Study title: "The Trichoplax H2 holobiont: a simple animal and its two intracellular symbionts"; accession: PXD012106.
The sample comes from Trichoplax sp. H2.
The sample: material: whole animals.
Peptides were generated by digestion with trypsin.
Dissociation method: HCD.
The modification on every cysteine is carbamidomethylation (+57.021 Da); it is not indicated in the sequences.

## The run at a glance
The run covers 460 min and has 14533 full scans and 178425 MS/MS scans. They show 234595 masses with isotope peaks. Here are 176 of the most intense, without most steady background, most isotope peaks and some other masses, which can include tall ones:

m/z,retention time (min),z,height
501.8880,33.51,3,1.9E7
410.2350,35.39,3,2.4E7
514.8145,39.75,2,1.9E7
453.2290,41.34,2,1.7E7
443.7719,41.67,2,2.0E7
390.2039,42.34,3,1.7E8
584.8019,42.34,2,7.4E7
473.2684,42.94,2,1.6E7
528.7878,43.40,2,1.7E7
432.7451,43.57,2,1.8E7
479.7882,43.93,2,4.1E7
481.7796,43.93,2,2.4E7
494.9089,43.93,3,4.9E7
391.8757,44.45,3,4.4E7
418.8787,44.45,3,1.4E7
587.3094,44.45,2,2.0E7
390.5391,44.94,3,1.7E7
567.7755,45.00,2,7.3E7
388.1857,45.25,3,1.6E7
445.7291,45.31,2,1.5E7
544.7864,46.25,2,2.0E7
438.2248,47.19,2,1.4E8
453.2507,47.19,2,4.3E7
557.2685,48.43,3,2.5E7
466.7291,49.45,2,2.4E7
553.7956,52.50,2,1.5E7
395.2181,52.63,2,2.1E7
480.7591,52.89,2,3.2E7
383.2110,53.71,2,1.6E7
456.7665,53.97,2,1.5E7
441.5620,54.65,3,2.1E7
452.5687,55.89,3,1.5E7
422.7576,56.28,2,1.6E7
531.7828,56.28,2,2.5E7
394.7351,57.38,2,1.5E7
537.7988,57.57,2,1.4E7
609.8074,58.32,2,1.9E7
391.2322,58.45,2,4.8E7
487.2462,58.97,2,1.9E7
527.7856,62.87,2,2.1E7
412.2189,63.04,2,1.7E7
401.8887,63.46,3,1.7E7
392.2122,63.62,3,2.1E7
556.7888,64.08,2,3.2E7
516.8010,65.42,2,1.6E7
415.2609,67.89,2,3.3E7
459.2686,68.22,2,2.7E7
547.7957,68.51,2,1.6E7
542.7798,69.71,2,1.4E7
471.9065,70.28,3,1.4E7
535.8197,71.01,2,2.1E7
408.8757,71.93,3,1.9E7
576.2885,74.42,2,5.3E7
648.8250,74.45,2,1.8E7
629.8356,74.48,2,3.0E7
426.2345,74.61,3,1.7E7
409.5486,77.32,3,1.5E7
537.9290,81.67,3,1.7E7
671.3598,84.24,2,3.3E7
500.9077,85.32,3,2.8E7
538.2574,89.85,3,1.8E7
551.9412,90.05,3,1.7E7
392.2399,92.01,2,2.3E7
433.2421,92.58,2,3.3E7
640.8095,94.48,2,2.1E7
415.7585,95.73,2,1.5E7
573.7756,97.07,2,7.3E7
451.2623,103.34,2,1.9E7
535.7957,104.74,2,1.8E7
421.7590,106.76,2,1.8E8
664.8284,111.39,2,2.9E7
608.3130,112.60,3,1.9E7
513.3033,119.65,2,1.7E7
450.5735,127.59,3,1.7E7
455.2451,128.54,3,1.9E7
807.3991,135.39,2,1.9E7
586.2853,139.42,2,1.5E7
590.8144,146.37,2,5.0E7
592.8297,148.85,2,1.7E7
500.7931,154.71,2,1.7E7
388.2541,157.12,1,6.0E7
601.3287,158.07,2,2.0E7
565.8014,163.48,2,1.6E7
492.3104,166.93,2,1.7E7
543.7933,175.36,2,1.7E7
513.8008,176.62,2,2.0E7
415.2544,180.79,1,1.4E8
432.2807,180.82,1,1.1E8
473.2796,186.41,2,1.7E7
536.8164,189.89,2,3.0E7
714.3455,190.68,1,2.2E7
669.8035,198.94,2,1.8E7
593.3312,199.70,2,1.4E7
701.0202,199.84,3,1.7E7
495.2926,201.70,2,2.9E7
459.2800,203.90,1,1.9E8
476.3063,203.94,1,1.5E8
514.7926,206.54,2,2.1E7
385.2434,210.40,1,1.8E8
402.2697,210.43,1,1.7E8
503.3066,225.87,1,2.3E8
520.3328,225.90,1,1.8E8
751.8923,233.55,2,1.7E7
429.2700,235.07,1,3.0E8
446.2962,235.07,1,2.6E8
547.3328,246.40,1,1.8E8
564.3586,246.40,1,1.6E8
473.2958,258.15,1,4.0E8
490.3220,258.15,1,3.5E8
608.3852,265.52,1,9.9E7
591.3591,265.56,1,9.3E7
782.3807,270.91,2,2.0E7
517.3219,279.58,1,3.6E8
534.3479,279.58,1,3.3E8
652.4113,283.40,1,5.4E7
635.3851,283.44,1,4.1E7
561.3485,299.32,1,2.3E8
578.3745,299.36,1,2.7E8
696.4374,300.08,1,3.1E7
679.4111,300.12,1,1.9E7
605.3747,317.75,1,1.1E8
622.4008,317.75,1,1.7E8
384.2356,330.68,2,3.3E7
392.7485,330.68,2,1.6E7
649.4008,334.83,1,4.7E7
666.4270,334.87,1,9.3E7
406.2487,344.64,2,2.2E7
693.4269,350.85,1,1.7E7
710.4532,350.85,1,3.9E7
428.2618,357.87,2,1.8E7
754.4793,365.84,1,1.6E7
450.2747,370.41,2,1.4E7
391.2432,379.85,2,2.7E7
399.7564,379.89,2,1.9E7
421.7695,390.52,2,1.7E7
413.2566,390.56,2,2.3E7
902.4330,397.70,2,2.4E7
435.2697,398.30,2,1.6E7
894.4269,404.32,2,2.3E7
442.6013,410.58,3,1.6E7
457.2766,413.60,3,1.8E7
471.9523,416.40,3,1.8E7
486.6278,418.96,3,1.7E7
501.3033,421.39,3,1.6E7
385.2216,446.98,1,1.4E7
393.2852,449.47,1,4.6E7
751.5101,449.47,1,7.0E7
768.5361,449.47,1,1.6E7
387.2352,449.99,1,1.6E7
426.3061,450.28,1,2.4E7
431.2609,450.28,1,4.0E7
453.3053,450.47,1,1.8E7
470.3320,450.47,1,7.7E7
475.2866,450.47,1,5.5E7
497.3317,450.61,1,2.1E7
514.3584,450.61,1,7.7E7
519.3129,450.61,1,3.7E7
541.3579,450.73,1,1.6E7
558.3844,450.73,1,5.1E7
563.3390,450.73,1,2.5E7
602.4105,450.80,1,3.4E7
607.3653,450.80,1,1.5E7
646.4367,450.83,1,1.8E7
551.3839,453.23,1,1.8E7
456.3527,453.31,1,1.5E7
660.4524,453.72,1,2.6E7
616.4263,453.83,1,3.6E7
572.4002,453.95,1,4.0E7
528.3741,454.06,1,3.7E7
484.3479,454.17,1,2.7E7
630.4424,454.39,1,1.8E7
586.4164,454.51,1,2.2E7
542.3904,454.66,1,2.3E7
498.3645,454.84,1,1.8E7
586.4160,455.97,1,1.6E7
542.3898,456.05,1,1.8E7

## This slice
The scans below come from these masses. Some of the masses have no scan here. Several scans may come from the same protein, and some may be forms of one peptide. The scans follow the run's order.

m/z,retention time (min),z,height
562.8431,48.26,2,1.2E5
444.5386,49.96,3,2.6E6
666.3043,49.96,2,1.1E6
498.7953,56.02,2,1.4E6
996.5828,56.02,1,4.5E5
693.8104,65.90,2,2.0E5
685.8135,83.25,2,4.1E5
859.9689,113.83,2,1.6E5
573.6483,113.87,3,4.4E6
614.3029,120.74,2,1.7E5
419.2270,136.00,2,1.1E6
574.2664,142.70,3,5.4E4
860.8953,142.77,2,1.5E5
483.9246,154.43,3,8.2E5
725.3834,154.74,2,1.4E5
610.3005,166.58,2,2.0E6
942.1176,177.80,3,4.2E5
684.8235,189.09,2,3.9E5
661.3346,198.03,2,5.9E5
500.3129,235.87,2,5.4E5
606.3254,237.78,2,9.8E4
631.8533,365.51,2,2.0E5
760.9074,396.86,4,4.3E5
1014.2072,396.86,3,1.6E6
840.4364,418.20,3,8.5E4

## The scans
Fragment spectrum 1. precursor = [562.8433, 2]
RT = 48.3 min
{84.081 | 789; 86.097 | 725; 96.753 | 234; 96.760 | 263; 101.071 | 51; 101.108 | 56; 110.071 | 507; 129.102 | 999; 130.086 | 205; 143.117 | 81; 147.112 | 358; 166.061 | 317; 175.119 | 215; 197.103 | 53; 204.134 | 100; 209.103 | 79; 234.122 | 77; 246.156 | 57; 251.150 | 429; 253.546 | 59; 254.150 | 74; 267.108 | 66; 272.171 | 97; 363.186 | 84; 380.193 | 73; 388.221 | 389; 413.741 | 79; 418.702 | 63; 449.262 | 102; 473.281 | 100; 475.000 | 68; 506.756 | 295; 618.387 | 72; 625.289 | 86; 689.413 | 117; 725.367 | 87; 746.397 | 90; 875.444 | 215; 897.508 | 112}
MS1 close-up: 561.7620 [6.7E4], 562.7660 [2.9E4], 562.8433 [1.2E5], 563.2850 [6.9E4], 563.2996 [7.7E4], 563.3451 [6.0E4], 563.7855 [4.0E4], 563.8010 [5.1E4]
Call: KVAHALTSGLK
Confidence in the match: 99%
Source protein: Triosephosphate isomerase (TRIADDRAFT_38509, B3SCI7, Trichoplax adhaerens)
Assigned peaks: 84.081 Imm-K-NH3; 86.097 Imm-L/I; 101.108 a1; 110.071 Imm-H; 129.102 y1-H2O; 130.086 y1-NH3; 147.112 y1; 413.741 y8^2+; 449.262 y9^2+; 618.387 y6; 689.413 y7; 897.508 y9
Likely also present: IHESTGLPSGK, 2+, precursor 563.30. Ions: 204.134 y2; 251.150 b2; 380.193 b3; 625.289 b6; 746.397 y8; 875.444 y9

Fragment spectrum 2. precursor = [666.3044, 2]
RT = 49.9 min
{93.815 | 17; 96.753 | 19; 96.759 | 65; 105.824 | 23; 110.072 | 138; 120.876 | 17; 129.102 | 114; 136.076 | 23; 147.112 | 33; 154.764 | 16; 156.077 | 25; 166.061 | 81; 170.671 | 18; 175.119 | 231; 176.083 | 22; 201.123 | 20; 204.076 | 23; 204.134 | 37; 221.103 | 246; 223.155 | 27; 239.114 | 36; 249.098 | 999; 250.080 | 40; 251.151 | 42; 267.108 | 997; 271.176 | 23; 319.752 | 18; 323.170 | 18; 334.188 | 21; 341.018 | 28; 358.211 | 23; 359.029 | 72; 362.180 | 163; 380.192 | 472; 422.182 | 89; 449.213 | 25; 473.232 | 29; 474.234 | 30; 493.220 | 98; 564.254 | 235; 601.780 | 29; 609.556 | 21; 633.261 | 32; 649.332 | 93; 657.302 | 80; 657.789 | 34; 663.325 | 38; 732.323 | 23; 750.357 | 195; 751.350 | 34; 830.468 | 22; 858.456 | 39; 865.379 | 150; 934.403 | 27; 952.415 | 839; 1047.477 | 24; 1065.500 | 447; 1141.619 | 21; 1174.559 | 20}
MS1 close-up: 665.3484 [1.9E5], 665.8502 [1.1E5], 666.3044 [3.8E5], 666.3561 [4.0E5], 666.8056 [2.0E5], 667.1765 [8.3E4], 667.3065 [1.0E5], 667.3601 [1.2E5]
Call: EHISDSVAASCR
Confidence in the match: 99%
Source protein: Triosephosphate isomerase (TRIADDRAFT_38509, B3SCI7, Trichoplax adhaerens)
Assigned peaks: 110.072 Imm-H; 175.119 y1; 201.123 internal IS; 223.155 internal HI-CO; 239.114 a2; 249.098 b2-H2O; 251.151 internal HI; 267.108 b2; 362.180 b3-H2O; 380.192 b3; 422.182 y3; 449.213 b4-H2O; 493.220 y4; 564.254 y5; 601.780 y11^2+; 657.302 precursor-H2O^2+; 657.789 precursor-NH3^2+; 663.325 y6; 750.357 y7; 865.379 y8; 934.403 y9-H2O; 952.415 y9; 1047.477 y10-H2O; 1065.500 y10

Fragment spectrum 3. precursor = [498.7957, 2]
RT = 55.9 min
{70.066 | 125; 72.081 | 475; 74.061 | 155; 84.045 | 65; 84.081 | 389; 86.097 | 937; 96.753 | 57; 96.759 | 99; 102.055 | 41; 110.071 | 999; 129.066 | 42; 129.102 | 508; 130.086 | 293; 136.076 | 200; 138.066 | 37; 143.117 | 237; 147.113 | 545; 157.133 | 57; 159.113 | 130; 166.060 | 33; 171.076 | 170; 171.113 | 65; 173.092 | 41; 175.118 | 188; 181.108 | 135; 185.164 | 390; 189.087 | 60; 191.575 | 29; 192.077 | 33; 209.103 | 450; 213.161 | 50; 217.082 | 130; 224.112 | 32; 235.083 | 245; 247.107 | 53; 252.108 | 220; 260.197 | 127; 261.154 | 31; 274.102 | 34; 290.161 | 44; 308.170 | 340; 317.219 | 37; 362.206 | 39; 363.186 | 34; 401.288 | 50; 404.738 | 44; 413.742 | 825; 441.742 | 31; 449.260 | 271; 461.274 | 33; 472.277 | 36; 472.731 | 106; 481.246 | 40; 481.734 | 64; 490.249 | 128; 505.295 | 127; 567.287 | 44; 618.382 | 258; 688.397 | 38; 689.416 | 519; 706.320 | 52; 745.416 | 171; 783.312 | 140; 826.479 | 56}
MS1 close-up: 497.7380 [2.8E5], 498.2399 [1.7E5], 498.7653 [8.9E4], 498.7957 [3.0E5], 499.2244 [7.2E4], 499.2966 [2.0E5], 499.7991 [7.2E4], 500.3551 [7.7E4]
Relative to scan 1, this peptide measures about 128.10 Da lighter. Recurring here: scan 1's y1, y6, y7, y8^2+ and y9^2+.
Call: VAHALTSGLK
Confidence in the match: 99%
Source protein: Triosephosphate isomerase (TRIADDRAFT_38509, B3SCI7, Trichoplax adhaerens)
Assigned peaks: 72.081 Imm-V; 74.061 Imm-T; 84.081 Imm-K-NH3; 86.097 Imm-L/I; 110.071 Imm-H; 129.102 y1-H2O; 130.086 y1-NH3; 143.117 a2; 147.113 y1; 171.076 internal TS-H2O; 171.113 b2; 181.108 internal AH-CO; 189.087 internal TS; 209.103 internal AH; 260.197 y2; 290.161 b3-H2O; 308.170 b3; 317.219 y3; 404.738 y8-H2O^2+; 413.742 y8^2+; 449.260 y9^2+; 505.295 y5; 618.382 y6; 689.416 y7; 826.479 y8

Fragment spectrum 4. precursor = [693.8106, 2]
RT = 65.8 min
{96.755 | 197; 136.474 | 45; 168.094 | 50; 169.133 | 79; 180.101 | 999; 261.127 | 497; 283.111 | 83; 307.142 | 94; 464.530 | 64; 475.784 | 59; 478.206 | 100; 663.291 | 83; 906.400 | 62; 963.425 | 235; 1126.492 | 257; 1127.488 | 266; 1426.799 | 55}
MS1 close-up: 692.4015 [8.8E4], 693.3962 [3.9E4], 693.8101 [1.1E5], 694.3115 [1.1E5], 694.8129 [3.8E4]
Call: IM[Oxidation]YGGSVNAGNCK
Confidence in the match: 99%
Source protein: Triosephosphate isomerase (TRIADDRAFT_38509, B3SCI7, Trichoplax adhaerens)
Assigned peaks: 261.127 b2; 307.142 y2; 478.206 y4; 663.291 y6; 906.400 y9; 963.425 y10; 1126.492 y11; 1127.488 y11 13C

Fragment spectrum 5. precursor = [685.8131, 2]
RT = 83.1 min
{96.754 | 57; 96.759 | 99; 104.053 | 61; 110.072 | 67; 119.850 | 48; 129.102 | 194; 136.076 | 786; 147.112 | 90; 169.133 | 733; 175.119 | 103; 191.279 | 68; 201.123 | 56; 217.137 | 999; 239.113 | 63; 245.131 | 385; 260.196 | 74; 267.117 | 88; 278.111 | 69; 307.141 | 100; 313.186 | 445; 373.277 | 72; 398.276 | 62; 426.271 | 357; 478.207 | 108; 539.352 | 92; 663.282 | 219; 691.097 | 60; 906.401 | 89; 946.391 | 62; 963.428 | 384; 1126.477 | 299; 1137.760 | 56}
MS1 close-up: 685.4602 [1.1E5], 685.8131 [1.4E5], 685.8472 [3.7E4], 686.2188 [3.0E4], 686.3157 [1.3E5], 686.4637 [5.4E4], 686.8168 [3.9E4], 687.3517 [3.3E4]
Compared with scan 4, the neutral mass is about 16.00 Da lighter. The peaks in common include that scan's y2, y4, y6, y9, y10 and y11. Moved by the same mass: that scan's b2 to 245.131.
Call: IMYGGSVNAGNCK
Confidence in the match: 99%
Source protein: Triosephosphate isomerase (TRIADDRAFT_38509, B3SCI7, Trichoplax adhaerens)
Assigned peaks: 104.053 Imm-M; 129.102 y1-H2O; 136.076 Imm-Y; 147.112 y1; 217.137 a2; 245.131 b2; 278.111 internal YGG; 307.141 y2; 478.207 y4; 663.282 y6; 906.401 y9; 946.391 y10-NH3; 963.428 y10; 1126.477 y11

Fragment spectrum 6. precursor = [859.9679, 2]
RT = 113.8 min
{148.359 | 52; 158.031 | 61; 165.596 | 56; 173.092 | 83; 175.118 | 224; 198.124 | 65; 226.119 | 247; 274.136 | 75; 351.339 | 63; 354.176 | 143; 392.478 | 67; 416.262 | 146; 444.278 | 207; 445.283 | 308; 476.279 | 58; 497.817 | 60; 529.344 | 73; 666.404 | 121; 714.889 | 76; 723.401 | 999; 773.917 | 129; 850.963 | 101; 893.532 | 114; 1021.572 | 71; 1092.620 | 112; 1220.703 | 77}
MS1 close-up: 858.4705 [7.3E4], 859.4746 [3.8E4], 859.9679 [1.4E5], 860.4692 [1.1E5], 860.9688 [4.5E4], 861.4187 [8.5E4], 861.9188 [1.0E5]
Call: TATPQQAQQVHLQLR
Confidence in the match: 99%
Source protein: Triosephosphate isomerase (TRIADDRAFT_38509, B3SCI7, Trichoplax adhaerens)
Assigned peaks: 173.092 b2; 175.118 y1; 198.124 internal PQ-CO; 226.119 internal PQ; 274.136 b3; 354.176 internal PQQ; 416.262 y3; 529.344 y4; 666.404 y5; 714.889 y12-NH3^2+; 723.401 y12^2+; 773.917 y13^2+; 850.963 precursor-H2O^2+; 893.532 y7; 1021.572 y8; 1092.620 y9; 1220.703 y10

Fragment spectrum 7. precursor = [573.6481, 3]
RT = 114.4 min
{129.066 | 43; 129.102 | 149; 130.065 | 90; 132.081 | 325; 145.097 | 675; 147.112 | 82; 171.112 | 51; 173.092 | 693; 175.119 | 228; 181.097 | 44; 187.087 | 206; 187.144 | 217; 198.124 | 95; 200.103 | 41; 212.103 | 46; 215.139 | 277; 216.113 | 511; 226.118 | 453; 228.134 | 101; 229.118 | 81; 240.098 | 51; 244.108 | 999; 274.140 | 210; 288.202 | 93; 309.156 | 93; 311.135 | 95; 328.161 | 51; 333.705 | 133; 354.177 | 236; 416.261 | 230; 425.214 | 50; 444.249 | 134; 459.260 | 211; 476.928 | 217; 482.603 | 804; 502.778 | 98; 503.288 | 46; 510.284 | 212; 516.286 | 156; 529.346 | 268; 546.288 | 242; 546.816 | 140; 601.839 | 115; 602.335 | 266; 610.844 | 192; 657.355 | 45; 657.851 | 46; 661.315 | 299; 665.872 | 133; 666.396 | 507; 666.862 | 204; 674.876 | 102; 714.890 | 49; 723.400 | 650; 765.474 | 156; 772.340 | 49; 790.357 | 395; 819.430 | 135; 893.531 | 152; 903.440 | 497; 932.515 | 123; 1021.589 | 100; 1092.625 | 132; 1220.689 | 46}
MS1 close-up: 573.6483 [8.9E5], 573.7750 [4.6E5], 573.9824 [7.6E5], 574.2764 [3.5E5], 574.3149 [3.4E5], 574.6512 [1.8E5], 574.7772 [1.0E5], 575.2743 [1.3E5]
Same neutral mass as scan 6, in a different charge state. Recurring here: scan 6's y3, y4, y5, y7, y8, y9, y10 and y12^2+.
Call: TATPQQAQQVHLQLR
Confidence in the match: 99%
Source protein: Triosephosphate isomerase (TRIADDRAFT_38509, B3SCI7, Trichoplax adhaerens)
Assigned peaks: 145.097 a2; 173.092 b2; 175.119 y1; 274.140 b3; 288.202 y2; 328.161 internal QQA; 333.705 y5^2+; 354.177 internal PQQ; 416.261 y3; 425.214 internal PQQA; 482.603 y12^3+; 516.286 y13^3+; 529.346 y4; 546.816 y9^2+; 602.335 y10-NH3^2+; 610.844 y10^2+; 666.396 y5; 674.876 y11^2+; 714.890 y12-NH3^2+; 723.400 y12^2+; 765.474 y6; 893.531 y7; 1021.589 y8; 1092.625 y9; 1220.689 y10
Likely also present: GWLEDSPNTK, 2+, precursor 573.78. Ions: 147.112 y1; 244.108 b2; 546.288 y5; 661.315 y6; 790.357 y7; 903.440 y8

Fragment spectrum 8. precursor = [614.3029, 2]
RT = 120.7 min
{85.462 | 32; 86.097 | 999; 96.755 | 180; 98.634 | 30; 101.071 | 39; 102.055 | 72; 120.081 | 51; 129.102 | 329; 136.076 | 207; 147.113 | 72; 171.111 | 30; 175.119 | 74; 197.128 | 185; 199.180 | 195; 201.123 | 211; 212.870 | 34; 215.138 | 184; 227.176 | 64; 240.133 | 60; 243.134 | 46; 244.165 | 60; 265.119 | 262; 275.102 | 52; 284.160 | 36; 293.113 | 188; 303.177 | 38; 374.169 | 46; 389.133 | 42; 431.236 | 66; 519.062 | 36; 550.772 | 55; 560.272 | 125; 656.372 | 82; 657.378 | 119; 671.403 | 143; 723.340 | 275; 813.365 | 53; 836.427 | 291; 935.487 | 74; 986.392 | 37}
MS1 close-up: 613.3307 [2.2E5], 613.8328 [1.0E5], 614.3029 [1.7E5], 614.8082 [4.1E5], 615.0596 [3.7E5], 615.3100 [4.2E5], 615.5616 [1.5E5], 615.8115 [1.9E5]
Call: EYVLYEQGAR
Confidence in the match: 99%
Source protein: Isopropylmalate dehydrogenase-like domain-containing protein (TRIADDRAFT_31316, B3S973, Trichoplax adhaerens)
Assigned peaks: 86.097 Imm-L/I; 101.071 Imm-Q; 102.055 a1; 136.076 Imm-Y; 175.119 y1; 265.119 a2; 275.102 b2-H2O; 293.113 b2; 303.177 y3; 374.169 b3-H2O; 431.236 y4; 560.272 y5; 723.340 y6; 836.427 y7; 935.487 y8

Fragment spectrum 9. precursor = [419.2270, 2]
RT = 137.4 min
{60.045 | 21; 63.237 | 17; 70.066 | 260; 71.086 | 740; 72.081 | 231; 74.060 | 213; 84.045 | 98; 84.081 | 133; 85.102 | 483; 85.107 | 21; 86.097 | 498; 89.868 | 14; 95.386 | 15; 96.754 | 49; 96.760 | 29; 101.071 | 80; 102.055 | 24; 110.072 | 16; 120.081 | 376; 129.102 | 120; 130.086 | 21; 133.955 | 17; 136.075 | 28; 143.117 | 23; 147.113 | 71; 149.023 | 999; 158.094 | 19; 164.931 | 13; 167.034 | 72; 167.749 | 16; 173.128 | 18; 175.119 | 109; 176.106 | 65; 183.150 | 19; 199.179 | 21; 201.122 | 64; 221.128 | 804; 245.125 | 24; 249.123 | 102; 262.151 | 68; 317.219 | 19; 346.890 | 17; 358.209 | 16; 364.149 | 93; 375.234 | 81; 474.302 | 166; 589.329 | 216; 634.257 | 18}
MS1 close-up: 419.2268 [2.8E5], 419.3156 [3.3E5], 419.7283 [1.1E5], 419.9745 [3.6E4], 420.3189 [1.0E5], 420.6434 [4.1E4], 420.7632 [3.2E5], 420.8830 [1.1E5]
Call: TFDVLSR
Confidence in the match: 99%
Source protein: Triosephosphate isomerase (TRIADDRAFT_38509, B3SCI7, Trichoplax adhaerens)
Assigned peaks: 60.045 Imm-S; 72.081 Imm-V; 74.060 a1; 86.097 Imm-L/I; 120.081 Imm-F; 158.094 y1-NH3; 173.128 internal LS-CO; 175.119 y1; 201.122 internal LS; 221.128 a2; 245.125 y2-NH3; 249.123 b2; 262.151 y2; 358.209 y3-NH3; 364.149 b3; 375.234 y3; 474.302 y4; 589.329 y5

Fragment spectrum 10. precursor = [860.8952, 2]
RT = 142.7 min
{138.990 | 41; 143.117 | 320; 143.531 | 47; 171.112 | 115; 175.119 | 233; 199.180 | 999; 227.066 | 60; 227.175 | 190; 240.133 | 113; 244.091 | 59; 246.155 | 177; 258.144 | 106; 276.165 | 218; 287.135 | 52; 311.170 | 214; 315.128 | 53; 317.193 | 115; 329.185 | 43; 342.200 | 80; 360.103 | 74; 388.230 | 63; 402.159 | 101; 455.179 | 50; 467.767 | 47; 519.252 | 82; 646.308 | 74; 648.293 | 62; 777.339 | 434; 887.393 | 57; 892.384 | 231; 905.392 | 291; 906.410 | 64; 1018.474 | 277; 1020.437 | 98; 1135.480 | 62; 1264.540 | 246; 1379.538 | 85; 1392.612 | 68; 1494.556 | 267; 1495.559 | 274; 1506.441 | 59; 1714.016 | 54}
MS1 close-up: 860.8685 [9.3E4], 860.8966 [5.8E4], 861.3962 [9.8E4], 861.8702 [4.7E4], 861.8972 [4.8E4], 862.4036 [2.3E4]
Call: AVSAQDMLQEENETR
Confidence in the match: 99%
Source protein: AP complex subunit sigma (TRIADDRAFT_60212, B3S7L8, Trichoplax adhaerens)
Assigned peaks: 143.117 a2; 171.112 b2; 175.119 y1; 240.133 b3-H2O; 244.091 internal QD; 258.144 b3; 276.165 y2; 287.135 internal SAQ; 311.170 b4-H2O; 315.128 internal AQD; 329.185 b4; 402.159 internal SAQD; 519.252 y4; 648.293 y5; 777.339 y6; 887.393 y7-H2O; 905.392 y7; 1018.474 y8; 1264.540 y10; 1392.612 y11

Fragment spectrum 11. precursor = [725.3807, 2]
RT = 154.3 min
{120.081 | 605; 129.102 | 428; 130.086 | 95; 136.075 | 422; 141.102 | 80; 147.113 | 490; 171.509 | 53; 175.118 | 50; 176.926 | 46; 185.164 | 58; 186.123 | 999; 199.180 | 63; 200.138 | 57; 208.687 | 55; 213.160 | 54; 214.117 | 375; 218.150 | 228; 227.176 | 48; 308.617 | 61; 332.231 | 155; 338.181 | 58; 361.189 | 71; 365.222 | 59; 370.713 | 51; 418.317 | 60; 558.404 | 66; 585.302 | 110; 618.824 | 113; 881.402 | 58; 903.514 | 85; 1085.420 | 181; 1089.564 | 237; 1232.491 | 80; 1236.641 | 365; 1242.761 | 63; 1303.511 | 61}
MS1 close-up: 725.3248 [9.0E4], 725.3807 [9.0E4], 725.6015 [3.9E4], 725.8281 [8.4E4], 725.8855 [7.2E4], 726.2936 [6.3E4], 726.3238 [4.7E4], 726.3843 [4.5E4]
Call: NVFGETDEIIGKK
Confidence in the match: 99%
Source protein: Triosephosphate isomerase (TRIADDRAFT_38509, B3SCI7, Trichoplax adhaerens)
Assigned peaks: 120.081 Imm-F; 129.102 y1-H2O; 130.086 y1-NH3; 147.113 y1; 186.123 a2; 199.180 internal II-CO; 214.117 b2; 227.176 internal II; 332.231 y3; 361.189 b3; 558.404 y5; 618.824 y11^2+; 903.514 y8; 1089.564 y10; 1236.641 y11

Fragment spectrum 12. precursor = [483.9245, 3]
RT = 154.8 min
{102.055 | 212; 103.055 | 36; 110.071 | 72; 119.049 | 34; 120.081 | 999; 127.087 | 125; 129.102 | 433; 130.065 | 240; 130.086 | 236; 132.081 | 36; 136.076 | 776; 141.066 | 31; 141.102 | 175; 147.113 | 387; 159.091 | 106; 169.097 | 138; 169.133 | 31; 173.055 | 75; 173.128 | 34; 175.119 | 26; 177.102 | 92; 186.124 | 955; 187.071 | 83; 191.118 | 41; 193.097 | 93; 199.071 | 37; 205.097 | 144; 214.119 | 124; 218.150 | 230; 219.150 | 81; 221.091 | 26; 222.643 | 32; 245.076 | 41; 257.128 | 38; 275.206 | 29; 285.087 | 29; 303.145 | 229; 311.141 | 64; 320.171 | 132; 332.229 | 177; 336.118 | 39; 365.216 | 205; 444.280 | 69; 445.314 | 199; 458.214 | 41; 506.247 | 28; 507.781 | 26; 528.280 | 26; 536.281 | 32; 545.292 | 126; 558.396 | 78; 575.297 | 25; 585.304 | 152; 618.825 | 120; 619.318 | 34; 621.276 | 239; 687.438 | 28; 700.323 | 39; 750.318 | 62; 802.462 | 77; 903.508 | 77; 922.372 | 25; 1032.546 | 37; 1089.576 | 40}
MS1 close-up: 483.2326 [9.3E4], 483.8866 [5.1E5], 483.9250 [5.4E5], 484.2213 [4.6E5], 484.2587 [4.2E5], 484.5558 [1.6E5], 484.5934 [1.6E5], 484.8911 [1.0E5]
Same neutral mass as scan 11, in a different charge state and at about the same time. Shared peaks include that scan's b2, y1, y3, y5, y8, y10 and y11^2+.
Call: NVFGETDEIIGKK
Confidence in the match: 99%
Source protein: Triosephosphate isomerase (TRIADDRAFT_38509, B3SCI7, Trichoplax adhaerens)
Assigned peaks: 102.055 Imm-E; 120.081 Imm-F; 129.102 y1-H2O; 130.086 y1-NH3; 147.113 y1; 177.102 internal FG-CO; 186.124 a2; 187.071 internal GE; 205.097 internal FG; 214.119 b2; 245.076 internal DE; 275.206 y2; 332.229 y3; 445.314 y4; 507.781 y9-H2O^2+; 536.281 y10-H2O^2+; 545.292 y10^2+; 558.396 y5; 618.825 y11^2+; 687.438 y6; 802.462 y7; 903.508 y8; 1032.546 y9; 1089.576 y10

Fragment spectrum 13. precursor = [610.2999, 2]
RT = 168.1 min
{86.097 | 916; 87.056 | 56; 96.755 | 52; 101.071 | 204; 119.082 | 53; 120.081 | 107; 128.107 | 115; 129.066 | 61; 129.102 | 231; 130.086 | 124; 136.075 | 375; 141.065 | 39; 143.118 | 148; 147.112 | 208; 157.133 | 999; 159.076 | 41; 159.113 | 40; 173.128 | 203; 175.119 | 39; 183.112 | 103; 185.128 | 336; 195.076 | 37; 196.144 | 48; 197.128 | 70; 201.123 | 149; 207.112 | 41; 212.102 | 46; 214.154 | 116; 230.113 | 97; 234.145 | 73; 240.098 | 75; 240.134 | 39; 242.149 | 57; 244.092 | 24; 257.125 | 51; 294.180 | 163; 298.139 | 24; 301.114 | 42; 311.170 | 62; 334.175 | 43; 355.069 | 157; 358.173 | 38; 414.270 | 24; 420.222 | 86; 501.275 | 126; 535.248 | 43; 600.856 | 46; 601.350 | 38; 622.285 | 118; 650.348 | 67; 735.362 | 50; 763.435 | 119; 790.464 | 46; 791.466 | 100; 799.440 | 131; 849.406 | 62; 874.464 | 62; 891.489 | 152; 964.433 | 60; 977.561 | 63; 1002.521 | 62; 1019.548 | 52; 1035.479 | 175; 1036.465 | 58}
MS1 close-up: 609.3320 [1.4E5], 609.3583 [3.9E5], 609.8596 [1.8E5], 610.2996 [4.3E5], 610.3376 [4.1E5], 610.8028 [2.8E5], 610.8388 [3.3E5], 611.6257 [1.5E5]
Call: AIADNISDWSK
Confidence in the match: 99%
Source protein: Triosephosphate isomerase (TRIADDRAFT_38509, B3SCI7, Trichoplax adhaerens)
Assigned peaks: 86.097 Imm-L/I; 87.056 Imm-N; 129.102 y1-H2O; 130.086 y1-NH3; 147.112 y1; 157.133 a2; 185.128 b2; 234.145 y2; 301.114 internal ADN; 420.222 y3; 535.248 y4; 622.285 y5; 735.362 y6; 849.406 y7; 964.433 y8; 1035.479 y9
Likely also present: VTQQLNEIFK, 2+, precursor 610.34. Ions: 201.123 b2; 294.180 y2; 650.348 y5; 763.435 y6; 891.489 y7; 1019.548 y8

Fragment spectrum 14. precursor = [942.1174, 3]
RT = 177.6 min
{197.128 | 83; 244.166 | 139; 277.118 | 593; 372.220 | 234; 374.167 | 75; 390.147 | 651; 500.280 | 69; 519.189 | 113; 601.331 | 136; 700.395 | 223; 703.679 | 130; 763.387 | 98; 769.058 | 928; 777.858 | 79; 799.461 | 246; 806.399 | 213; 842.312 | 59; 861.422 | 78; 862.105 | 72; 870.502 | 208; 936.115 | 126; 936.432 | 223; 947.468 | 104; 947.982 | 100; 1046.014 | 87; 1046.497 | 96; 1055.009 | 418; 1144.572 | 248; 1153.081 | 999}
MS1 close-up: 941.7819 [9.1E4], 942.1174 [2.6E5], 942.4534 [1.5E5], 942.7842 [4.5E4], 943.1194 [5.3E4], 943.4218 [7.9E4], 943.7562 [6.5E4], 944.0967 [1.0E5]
Call: no confident match

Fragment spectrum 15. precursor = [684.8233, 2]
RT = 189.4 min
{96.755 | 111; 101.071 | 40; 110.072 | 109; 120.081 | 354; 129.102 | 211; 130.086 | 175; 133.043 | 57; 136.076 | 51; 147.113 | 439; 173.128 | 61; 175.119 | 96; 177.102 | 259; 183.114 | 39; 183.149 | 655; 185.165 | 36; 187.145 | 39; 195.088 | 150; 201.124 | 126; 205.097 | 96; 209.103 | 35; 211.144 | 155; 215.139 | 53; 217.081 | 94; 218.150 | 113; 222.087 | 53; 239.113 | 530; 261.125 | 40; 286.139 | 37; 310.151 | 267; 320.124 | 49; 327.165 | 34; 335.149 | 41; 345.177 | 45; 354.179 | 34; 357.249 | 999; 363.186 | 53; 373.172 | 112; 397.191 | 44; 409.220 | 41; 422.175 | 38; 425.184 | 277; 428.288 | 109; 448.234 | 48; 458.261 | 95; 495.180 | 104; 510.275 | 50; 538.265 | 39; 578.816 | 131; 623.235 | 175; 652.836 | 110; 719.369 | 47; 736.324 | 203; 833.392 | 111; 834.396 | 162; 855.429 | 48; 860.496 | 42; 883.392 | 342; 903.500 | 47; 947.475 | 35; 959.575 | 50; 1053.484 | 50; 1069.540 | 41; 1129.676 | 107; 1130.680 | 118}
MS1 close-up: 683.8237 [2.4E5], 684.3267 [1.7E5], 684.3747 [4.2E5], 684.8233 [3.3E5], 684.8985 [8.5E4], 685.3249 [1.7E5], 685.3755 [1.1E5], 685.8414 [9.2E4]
Call: LSDGLFLQCCR
Confidence in the match: 99%
Source protein: Isopropylmalate dehydrogenase-like domain-containing protein (TRIADDRAFT_31316, B3S973, Trichoplax adhaerens)
Assigned peaks: 101.071 Imm-Q; 120.081 Imm-F; 133.043 Imm-C(cam); 173.128 a2; 175.119 y1; 183.114 b2-H2O; 201.124 b2; 335.149 y2; 345.177 a4; 373.172 b4; 495.180 y3; 623.235 y4; 736.324 y5; 883.392 y6
Likely also present: THAVVSDLTLLAK, 2+, precursor 684.40. Ions: 147.113 y1; 218.150 y2; 239.113 b2; 310.151 b3; 409.220 b4; 959.575 y9; 1129.676 y11

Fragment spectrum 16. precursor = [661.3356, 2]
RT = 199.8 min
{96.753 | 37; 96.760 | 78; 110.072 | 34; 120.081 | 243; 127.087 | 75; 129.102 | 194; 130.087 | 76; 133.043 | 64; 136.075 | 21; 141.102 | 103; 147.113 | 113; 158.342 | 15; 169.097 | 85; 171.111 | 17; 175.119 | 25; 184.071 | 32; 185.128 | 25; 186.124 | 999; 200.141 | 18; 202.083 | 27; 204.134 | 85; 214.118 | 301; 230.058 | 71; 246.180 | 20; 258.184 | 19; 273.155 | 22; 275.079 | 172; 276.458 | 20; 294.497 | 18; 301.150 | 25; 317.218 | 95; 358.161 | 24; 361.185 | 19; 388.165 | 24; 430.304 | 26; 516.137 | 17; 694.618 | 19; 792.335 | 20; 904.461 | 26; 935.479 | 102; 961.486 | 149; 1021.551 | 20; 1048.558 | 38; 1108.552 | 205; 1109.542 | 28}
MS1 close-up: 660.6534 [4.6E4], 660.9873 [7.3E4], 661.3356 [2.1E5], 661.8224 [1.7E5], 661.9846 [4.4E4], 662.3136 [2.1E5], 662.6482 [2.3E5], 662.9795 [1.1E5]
Compared with scan 11, this peptide measures about 128.09 Da lighter. Recurring here: that scan's b2, b3 and y1. Moved by the same mass: that scan's y3 to 204.134 (y2 here), y5 to 430.304 (y4 here), y10 to 961.486 (y9 here), y11 to 1108.552 (y10 here).
Call: NVFGETDEIIGK
Confidence in the match: 99%
Source protein: Triosephosphate isomerase (TRIADDRAFT_38509, B3SCI7, Trichoplax adhaerens)
Assigned peaks: 120.081 Imm-F; 129.102 y1-H2O; 130.087 y1-NH3; 147.113 y1; 171.111 internal IG; 186.124 a2; 204.134 y2; 214.118 b2; 317.218 y3; 358.161 internal DEI; 361.185 b3; 430.304 y4; 904.461 y8; 961.486 y9; 1108.552 y10

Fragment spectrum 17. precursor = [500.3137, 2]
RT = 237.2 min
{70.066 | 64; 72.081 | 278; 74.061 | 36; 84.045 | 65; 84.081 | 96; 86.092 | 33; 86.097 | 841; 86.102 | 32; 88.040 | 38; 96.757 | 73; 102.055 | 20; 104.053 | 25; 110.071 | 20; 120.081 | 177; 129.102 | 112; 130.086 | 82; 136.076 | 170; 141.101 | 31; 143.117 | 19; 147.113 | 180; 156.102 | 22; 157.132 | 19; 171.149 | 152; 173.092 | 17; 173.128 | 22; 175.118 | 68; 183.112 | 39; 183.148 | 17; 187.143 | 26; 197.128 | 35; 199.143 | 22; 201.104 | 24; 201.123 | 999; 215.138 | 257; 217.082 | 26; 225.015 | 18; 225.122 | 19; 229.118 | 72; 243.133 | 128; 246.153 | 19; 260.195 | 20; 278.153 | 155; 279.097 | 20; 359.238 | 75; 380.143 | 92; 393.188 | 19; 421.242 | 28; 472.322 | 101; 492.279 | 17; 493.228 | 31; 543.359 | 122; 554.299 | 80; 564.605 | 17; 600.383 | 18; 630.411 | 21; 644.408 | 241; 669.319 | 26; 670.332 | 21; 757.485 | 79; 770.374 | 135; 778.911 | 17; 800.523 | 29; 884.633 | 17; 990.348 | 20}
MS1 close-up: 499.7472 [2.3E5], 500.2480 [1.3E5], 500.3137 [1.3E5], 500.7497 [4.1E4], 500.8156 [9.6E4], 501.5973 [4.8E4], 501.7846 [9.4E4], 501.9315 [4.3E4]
Call: ELITAILAR
Confidence in the match: 99%
Source protein: AP complex subunit sigma (TRIADDRAFT_60212, B3S7L8, Trichoplax adhaerens)
Assigned peaks: 74.061 Imm-T; 84.045 Imm-E-H2O; 86.097 Imm-L/I; 102.055 a1; 175.118 y1; 215.138 a2; 225.122 b2-H2O; 243.133 b2; 246.153 y2; 359.238 y3; 472.322 y4; 543.359 y5; 644.408 y6; 757.485 y7

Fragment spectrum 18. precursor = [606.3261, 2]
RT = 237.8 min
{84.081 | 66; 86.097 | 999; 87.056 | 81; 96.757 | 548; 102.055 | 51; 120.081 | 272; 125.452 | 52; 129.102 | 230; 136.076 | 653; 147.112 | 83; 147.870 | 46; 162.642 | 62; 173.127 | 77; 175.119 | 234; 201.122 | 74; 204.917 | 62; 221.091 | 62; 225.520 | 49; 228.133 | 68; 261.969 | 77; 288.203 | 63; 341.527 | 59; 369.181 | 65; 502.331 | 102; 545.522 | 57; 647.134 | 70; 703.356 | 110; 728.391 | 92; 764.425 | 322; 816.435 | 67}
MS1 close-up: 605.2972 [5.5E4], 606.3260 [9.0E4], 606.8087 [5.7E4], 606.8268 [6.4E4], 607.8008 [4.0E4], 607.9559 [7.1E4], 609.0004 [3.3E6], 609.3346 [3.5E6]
Call: YGNIDFTIIR
Confidence in the match: 98%
Source protein: Isopropylmalate dehydrogenase-like domain-containing protein (TRIADDRAFT_31316, B3S973, Trichoplax adhaerens)
Assigned peaks: 86.097 Imm-L/I; 87.056 Imm-N; 120.081 Imm-F; 136.076 Imm-Y; 175.119 y1; 221.091 b2; 228.133 internal NI; 288.203 y2; 502.331 y4; 764.425 y6

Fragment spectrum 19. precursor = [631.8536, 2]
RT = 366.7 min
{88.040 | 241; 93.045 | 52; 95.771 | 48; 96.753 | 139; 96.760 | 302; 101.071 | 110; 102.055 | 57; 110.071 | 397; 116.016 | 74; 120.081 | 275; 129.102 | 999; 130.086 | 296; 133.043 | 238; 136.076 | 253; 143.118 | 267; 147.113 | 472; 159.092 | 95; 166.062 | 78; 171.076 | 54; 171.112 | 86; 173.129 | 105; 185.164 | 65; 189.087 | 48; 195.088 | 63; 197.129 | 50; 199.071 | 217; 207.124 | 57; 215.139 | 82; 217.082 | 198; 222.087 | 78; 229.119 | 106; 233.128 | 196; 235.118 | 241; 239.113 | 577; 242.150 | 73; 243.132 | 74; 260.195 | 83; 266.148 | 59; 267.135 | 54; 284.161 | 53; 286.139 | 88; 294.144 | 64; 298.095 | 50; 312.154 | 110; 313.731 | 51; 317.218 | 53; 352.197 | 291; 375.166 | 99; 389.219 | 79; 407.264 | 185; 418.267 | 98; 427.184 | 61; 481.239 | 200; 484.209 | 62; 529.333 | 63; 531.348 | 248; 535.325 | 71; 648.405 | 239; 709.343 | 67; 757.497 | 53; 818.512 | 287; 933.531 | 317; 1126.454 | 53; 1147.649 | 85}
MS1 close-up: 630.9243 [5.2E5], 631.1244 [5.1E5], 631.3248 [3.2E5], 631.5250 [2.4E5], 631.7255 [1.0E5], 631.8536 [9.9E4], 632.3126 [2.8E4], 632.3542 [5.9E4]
Call: ESIDGIIQFLK
Confidence in the match: 99%
Source protein: Triosephosphate isomerase (TRIADDRAFT_38509, B3SCI7, Trichoplax adhaerens)
Assigned peaks: 88.040 Imm-D; 101.071 Imm-Q; 102.055 a1; 120.081 Imm-F; 129.102 y1-H2O; 130.086 y1-NH3; 147.113 y1; 189.087 a2; 199.071 b2-H2O; 217.082 b2; 260.195 y2; 286.139 internal IDG; 312.154 b3-H2O; 389.219 internal IQF; 407.264 y3; 427.184 b4-H2O; 484.209 b5-H2O; 535.325 y4; 648.405 y5; 818.512 y7; 933.531 y8
Likely also present: THLELDNCANPHCITVKPYNQILTGIK, 5+, precursor 630.72. Ions: 239.113 b2; 317.218 y3; 352.197 b3; 418.267 y4; 481.239 b4; 531.348 y5

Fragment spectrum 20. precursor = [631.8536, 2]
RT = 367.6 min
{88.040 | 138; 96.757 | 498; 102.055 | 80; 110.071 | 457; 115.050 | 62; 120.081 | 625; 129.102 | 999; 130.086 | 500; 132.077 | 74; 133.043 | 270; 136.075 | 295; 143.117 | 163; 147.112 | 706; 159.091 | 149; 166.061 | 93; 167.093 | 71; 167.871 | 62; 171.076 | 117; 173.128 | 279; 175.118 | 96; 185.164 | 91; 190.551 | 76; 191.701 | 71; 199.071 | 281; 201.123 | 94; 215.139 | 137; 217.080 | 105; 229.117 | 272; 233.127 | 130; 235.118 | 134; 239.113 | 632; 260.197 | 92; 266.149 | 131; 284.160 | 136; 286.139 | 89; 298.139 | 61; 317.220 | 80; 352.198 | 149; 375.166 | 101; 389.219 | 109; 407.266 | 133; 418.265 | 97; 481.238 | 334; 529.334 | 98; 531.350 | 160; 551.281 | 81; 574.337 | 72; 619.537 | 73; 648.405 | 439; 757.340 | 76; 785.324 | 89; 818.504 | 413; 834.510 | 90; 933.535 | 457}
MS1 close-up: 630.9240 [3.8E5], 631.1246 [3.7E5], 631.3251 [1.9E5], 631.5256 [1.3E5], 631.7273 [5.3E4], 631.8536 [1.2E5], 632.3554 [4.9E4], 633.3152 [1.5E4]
Same precursor as scan 19. Recurring here: scan 19's b2, y1, y2, y3, y5, y7 and y8.
Call: ESIDGIIQFLK
Confidence in the match: 99%
Source protein: Triosephosphate isomerase (TRIADDRAFT_38509, B3SCI7, Trichoplax adhaerens)
Assigned peaks: 88.040 Imm-D; 102.055 a1; 120.081 Imm-F; 129.102 y1-H2O; 130.086 y1-NH3; 147.112 y1; 199.071 b2-H2O; 217.080 b2; 260.197 y2; 286.139 internal IDG; 389.219 internal IQF; 407.266 y3; 648.405 y5; 818.504 y7; 933.535 y8
Likely also present: THLELDNCANPHCITVKPYNQILTGIK, 5+, precursor 630.72. Ions: 239.113 b2; 317.220 y3; 352.198 b3; 418.265 y4; 481.238 b4; 531.350 y5

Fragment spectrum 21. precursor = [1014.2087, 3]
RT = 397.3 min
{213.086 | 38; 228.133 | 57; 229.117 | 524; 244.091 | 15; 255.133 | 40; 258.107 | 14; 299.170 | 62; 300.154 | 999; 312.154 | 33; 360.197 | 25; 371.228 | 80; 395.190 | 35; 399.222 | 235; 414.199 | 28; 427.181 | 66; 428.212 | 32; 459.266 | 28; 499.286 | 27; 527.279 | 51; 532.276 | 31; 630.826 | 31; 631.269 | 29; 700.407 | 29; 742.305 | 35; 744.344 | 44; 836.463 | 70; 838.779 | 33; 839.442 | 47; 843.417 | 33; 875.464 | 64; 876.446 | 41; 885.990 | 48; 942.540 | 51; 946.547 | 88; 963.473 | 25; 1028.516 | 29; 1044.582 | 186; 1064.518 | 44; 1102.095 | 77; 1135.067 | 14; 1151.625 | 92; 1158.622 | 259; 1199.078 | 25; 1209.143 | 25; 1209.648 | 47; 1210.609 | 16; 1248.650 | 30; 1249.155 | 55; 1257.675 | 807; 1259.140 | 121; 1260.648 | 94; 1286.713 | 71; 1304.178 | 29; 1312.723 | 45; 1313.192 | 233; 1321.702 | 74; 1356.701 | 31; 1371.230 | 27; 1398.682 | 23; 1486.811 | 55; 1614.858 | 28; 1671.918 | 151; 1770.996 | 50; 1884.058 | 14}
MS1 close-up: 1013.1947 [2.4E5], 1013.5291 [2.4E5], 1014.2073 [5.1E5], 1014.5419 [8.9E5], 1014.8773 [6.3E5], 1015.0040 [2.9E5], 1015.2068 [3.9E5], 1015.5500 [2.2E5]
Call: DLAVQPDVDGFLVGGASLKPDFVQIVNAR
Confidence in the match: 99%
Source protein: Triosephosphate isomerase (TRIADDRAFT_38509, B3SCI7, Trichoplax adhaerens)
Assigned peaks: 213.086 internal PD; 228.133 internal VQ; 229.117 b2; 299.170 internal AVQ; 300.154 b3; 312.154 internal PDV; 360.197 y3; 371.228 a4; 399.222 b4; 427.181 internal PDVD; 459.266 y4; 499.286 a5; 527.279 b5; 631.269 internal PDVDGF; 700.407 y6; 836.463 y16^2+; 885.990 y17^2+; 942.540 y18^2+; 946.547 y8; 1044.582 y20^2+; 1102.095 y21^2+; 1151.625 y22^2+; 1158.622 y10; 1209.143 y23^2+; 1209.648 y23^2+ 13C; 1248.650 y24-H2O^2+; 1249.155 y24-NH3^2+; 1257.675 y24^2+; 1286.713 y11; 1313.192 y25-NH3^2+; 1321.702 y25^2+; 1371.230 y26^2+; 1486.811 y13; 1671.918 y16; 1770.996 y17; 1884.058 y18

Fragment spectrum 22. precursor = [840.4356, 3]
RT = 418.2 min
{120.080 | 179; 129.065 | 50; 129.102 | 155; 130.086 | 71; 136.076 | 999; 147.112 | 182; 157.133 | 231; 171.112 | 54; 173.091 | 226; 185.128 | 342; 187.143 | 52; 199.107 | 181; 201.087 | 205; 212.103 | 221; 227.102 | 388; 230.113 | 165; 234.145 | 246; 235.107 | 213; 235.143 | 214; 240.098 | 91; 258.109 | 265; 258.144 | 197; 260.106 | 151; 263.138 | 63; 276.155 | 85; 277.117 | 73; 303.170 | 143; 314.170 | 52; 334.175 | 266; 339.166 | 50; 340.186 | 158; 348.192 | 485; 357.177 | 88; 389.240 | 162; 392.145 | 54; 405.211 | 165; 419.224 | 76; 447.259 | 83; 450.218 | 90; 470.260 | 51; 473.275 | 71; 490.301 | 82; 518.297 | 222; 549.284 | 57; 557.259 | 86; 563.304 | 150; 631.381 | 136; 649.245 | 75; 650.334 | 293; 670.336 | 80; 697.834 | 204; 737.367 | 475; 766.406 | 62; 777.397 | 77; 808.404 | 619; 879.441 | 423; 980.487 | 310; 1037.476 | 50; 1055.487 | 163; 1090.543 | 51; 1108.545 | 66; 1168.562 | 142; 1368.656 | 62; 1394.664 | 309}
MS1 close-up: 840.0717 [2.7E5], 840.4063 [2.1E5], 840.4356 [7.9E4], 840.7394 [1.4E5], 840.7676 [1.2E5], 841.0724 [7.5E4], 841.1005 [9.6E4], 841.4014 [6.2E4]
Call: AELNELLQTLPELYDDLVTDSK
Confidence in the match: 90%
Source protein: CDK5 regulatory subunit-associated protein 3 (TRIADDRAFT_50915, B3S8S3, Trichoplax adhaerens)
Assigned peaks: 129.102 y1-H2O; 130.086 y1-NH3; 136.076 Imm-Y; 147.112 y1; 173.091 a2; 201.087 b2; 234.145 y2; 314.170 b3; 339.166 internal ELN-H2O; 340.186 internal LPE; 357.177 internal ELN; 450.218 y4; 470.260 internal LNEL; 549.284 y5; 557.259 b5; 670.336 b6; 697.834 y12^2+; 777.397 y7; 1037.476 y9-H2O; 1055.487 y9; 1168.562 y10; 1394.664 y12
Likely also present: LAYVALDFEQEMQTAASSSSLEK, 3+, precursor 840.07. Ions: 185.128 b2; 276.155 y2; 348.192 b3; 389.240 y3; 447.259 b4; 518.297 b5; 563.304 y5; 631.381 b6; 650.334 y6; 737.367 y7; 808.404 y8; 879.441 y9; 980.487 y10; 1108.545 y11

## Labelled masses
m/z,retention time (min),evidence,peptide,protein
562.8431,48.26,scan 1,KVAHALTSGLK,Triosephosphate isomerase (B3SCI7)
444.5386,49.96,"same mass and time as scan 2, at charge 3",EHISDSVAASCR,Triosephosphate isomerase (B3SCI7)
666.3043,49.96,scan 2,EHISDSVAASCR,Triosephosphate isomerase (B3SCI7)
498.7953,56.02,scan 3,VAHALTSGLK,Triosephosphate isomerase (B3SCI7)
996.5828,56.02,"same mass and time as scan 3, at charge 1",VAHALTSGLK,Triosephosphate isomerase (B3SCI7)
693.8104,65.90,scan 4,IM[Oxidation]YGGSVNAGNCK,Triosephosphate isomerase (B3SCI7)
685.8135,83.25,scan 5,IMYGGSVNAGNCK,Triosephosphate isomerase (B3SCI7)
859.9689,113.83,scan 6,TATPQQAQQVHLQLR,Triosephosphate isomerase (B3SCI7)
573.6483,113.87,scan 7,TATPQQAQQVHLQLR,Triosephosphate isomerase (B3SCI7)
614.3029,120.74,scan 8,EYVLYEQGAR,Isopropylmalate dehydrogenase-like domain-containing protein (B3S973)
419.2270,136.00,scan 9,TFDVLSR,Triosephosphate isomerase (B3SCI7)
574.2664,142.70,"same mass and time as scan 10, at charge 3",AVSAQDMLQEENETR,AP complex subunit sigma (B3S7L8)
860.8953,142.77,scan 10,AVSAQDMLQEENETR,AP complex subunit sigma (B3S7L8)
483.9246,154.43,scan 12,NVFGETDEIIGKK,Triosephosphate isomerase (B3SCI7)
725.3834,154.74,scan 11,NVFGETDEIIGKK,Triosephosphate isomerase (B3SCI7)
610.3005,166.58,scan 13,AIADNISDWSK,Triosephosphate isomerase (B3SCI7)
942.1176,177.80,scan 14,not assigned,-
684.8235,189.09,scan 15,LSDGLFLQCCR,Isopropylmalate dehydrogenase-like domain-containing protein (B3S973)
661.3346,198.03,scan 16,NVFGETDEIIGK,Triosephosphate isomerase (B3SCI7)
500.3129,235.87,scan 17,ELITAILAR,AP complex subunit sigma (B3S7L8)
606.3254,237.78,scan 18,YGNIDFTIIR,Isopropylmalate dehydrogenase-like domain-containing protein (B3S973)
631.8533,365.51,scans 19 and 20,ESIDGIIQFLK,Triosephosphate isomerase (B3SCI7)
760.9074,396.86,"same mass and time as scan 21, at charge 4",DLAVQPDVDGFLVGGASLKPDFVQIVNAR,Triosephosphate isomerase (B3SCI7)
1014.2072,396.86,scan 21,DLAVQPDVDGFLVGGASLKPDFVQIVNAR,Triosephosphate isomerase (B3SCI7)
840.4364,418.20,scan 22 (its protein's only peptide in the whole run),AELNELLQTLPELYDDLVTDSK,CDK5 regulatory subunit-associated protein 3 (B3S8S3) (rests on one peptide)

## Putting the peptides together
- Scans 1, 2, 3, 4, 5, 6, 7, 9, 11, 12, 13, 16, 19, 20 and 21: 11 peptides of Triosephosphate isomerase (TRIADDRAFT_38509, B3SCI7, Trichoplax adhaerens). These scans cover residues 19-29, 100-122, 139-145, 149-159, 175-189 and 194-247 of its 248 residues.
- Scans 8, 15 and 18: 3 peptides of Isopropylmalate dehydrogenase-like domain-containing protein (TRIADDRAFT_31316, B3S973, Trichoplax adhaerens). These scans cover residues 26-35, 95-105 and 170-179 of its 255 residues.
- Scans 10 and 17: 2 peptides of AP complex subunit sigma (TRIADDRAFT_60212, B3S7L8, Trichoplax adhaerens). These scans cover residues 42-50 and 142-156 of its 166 residues.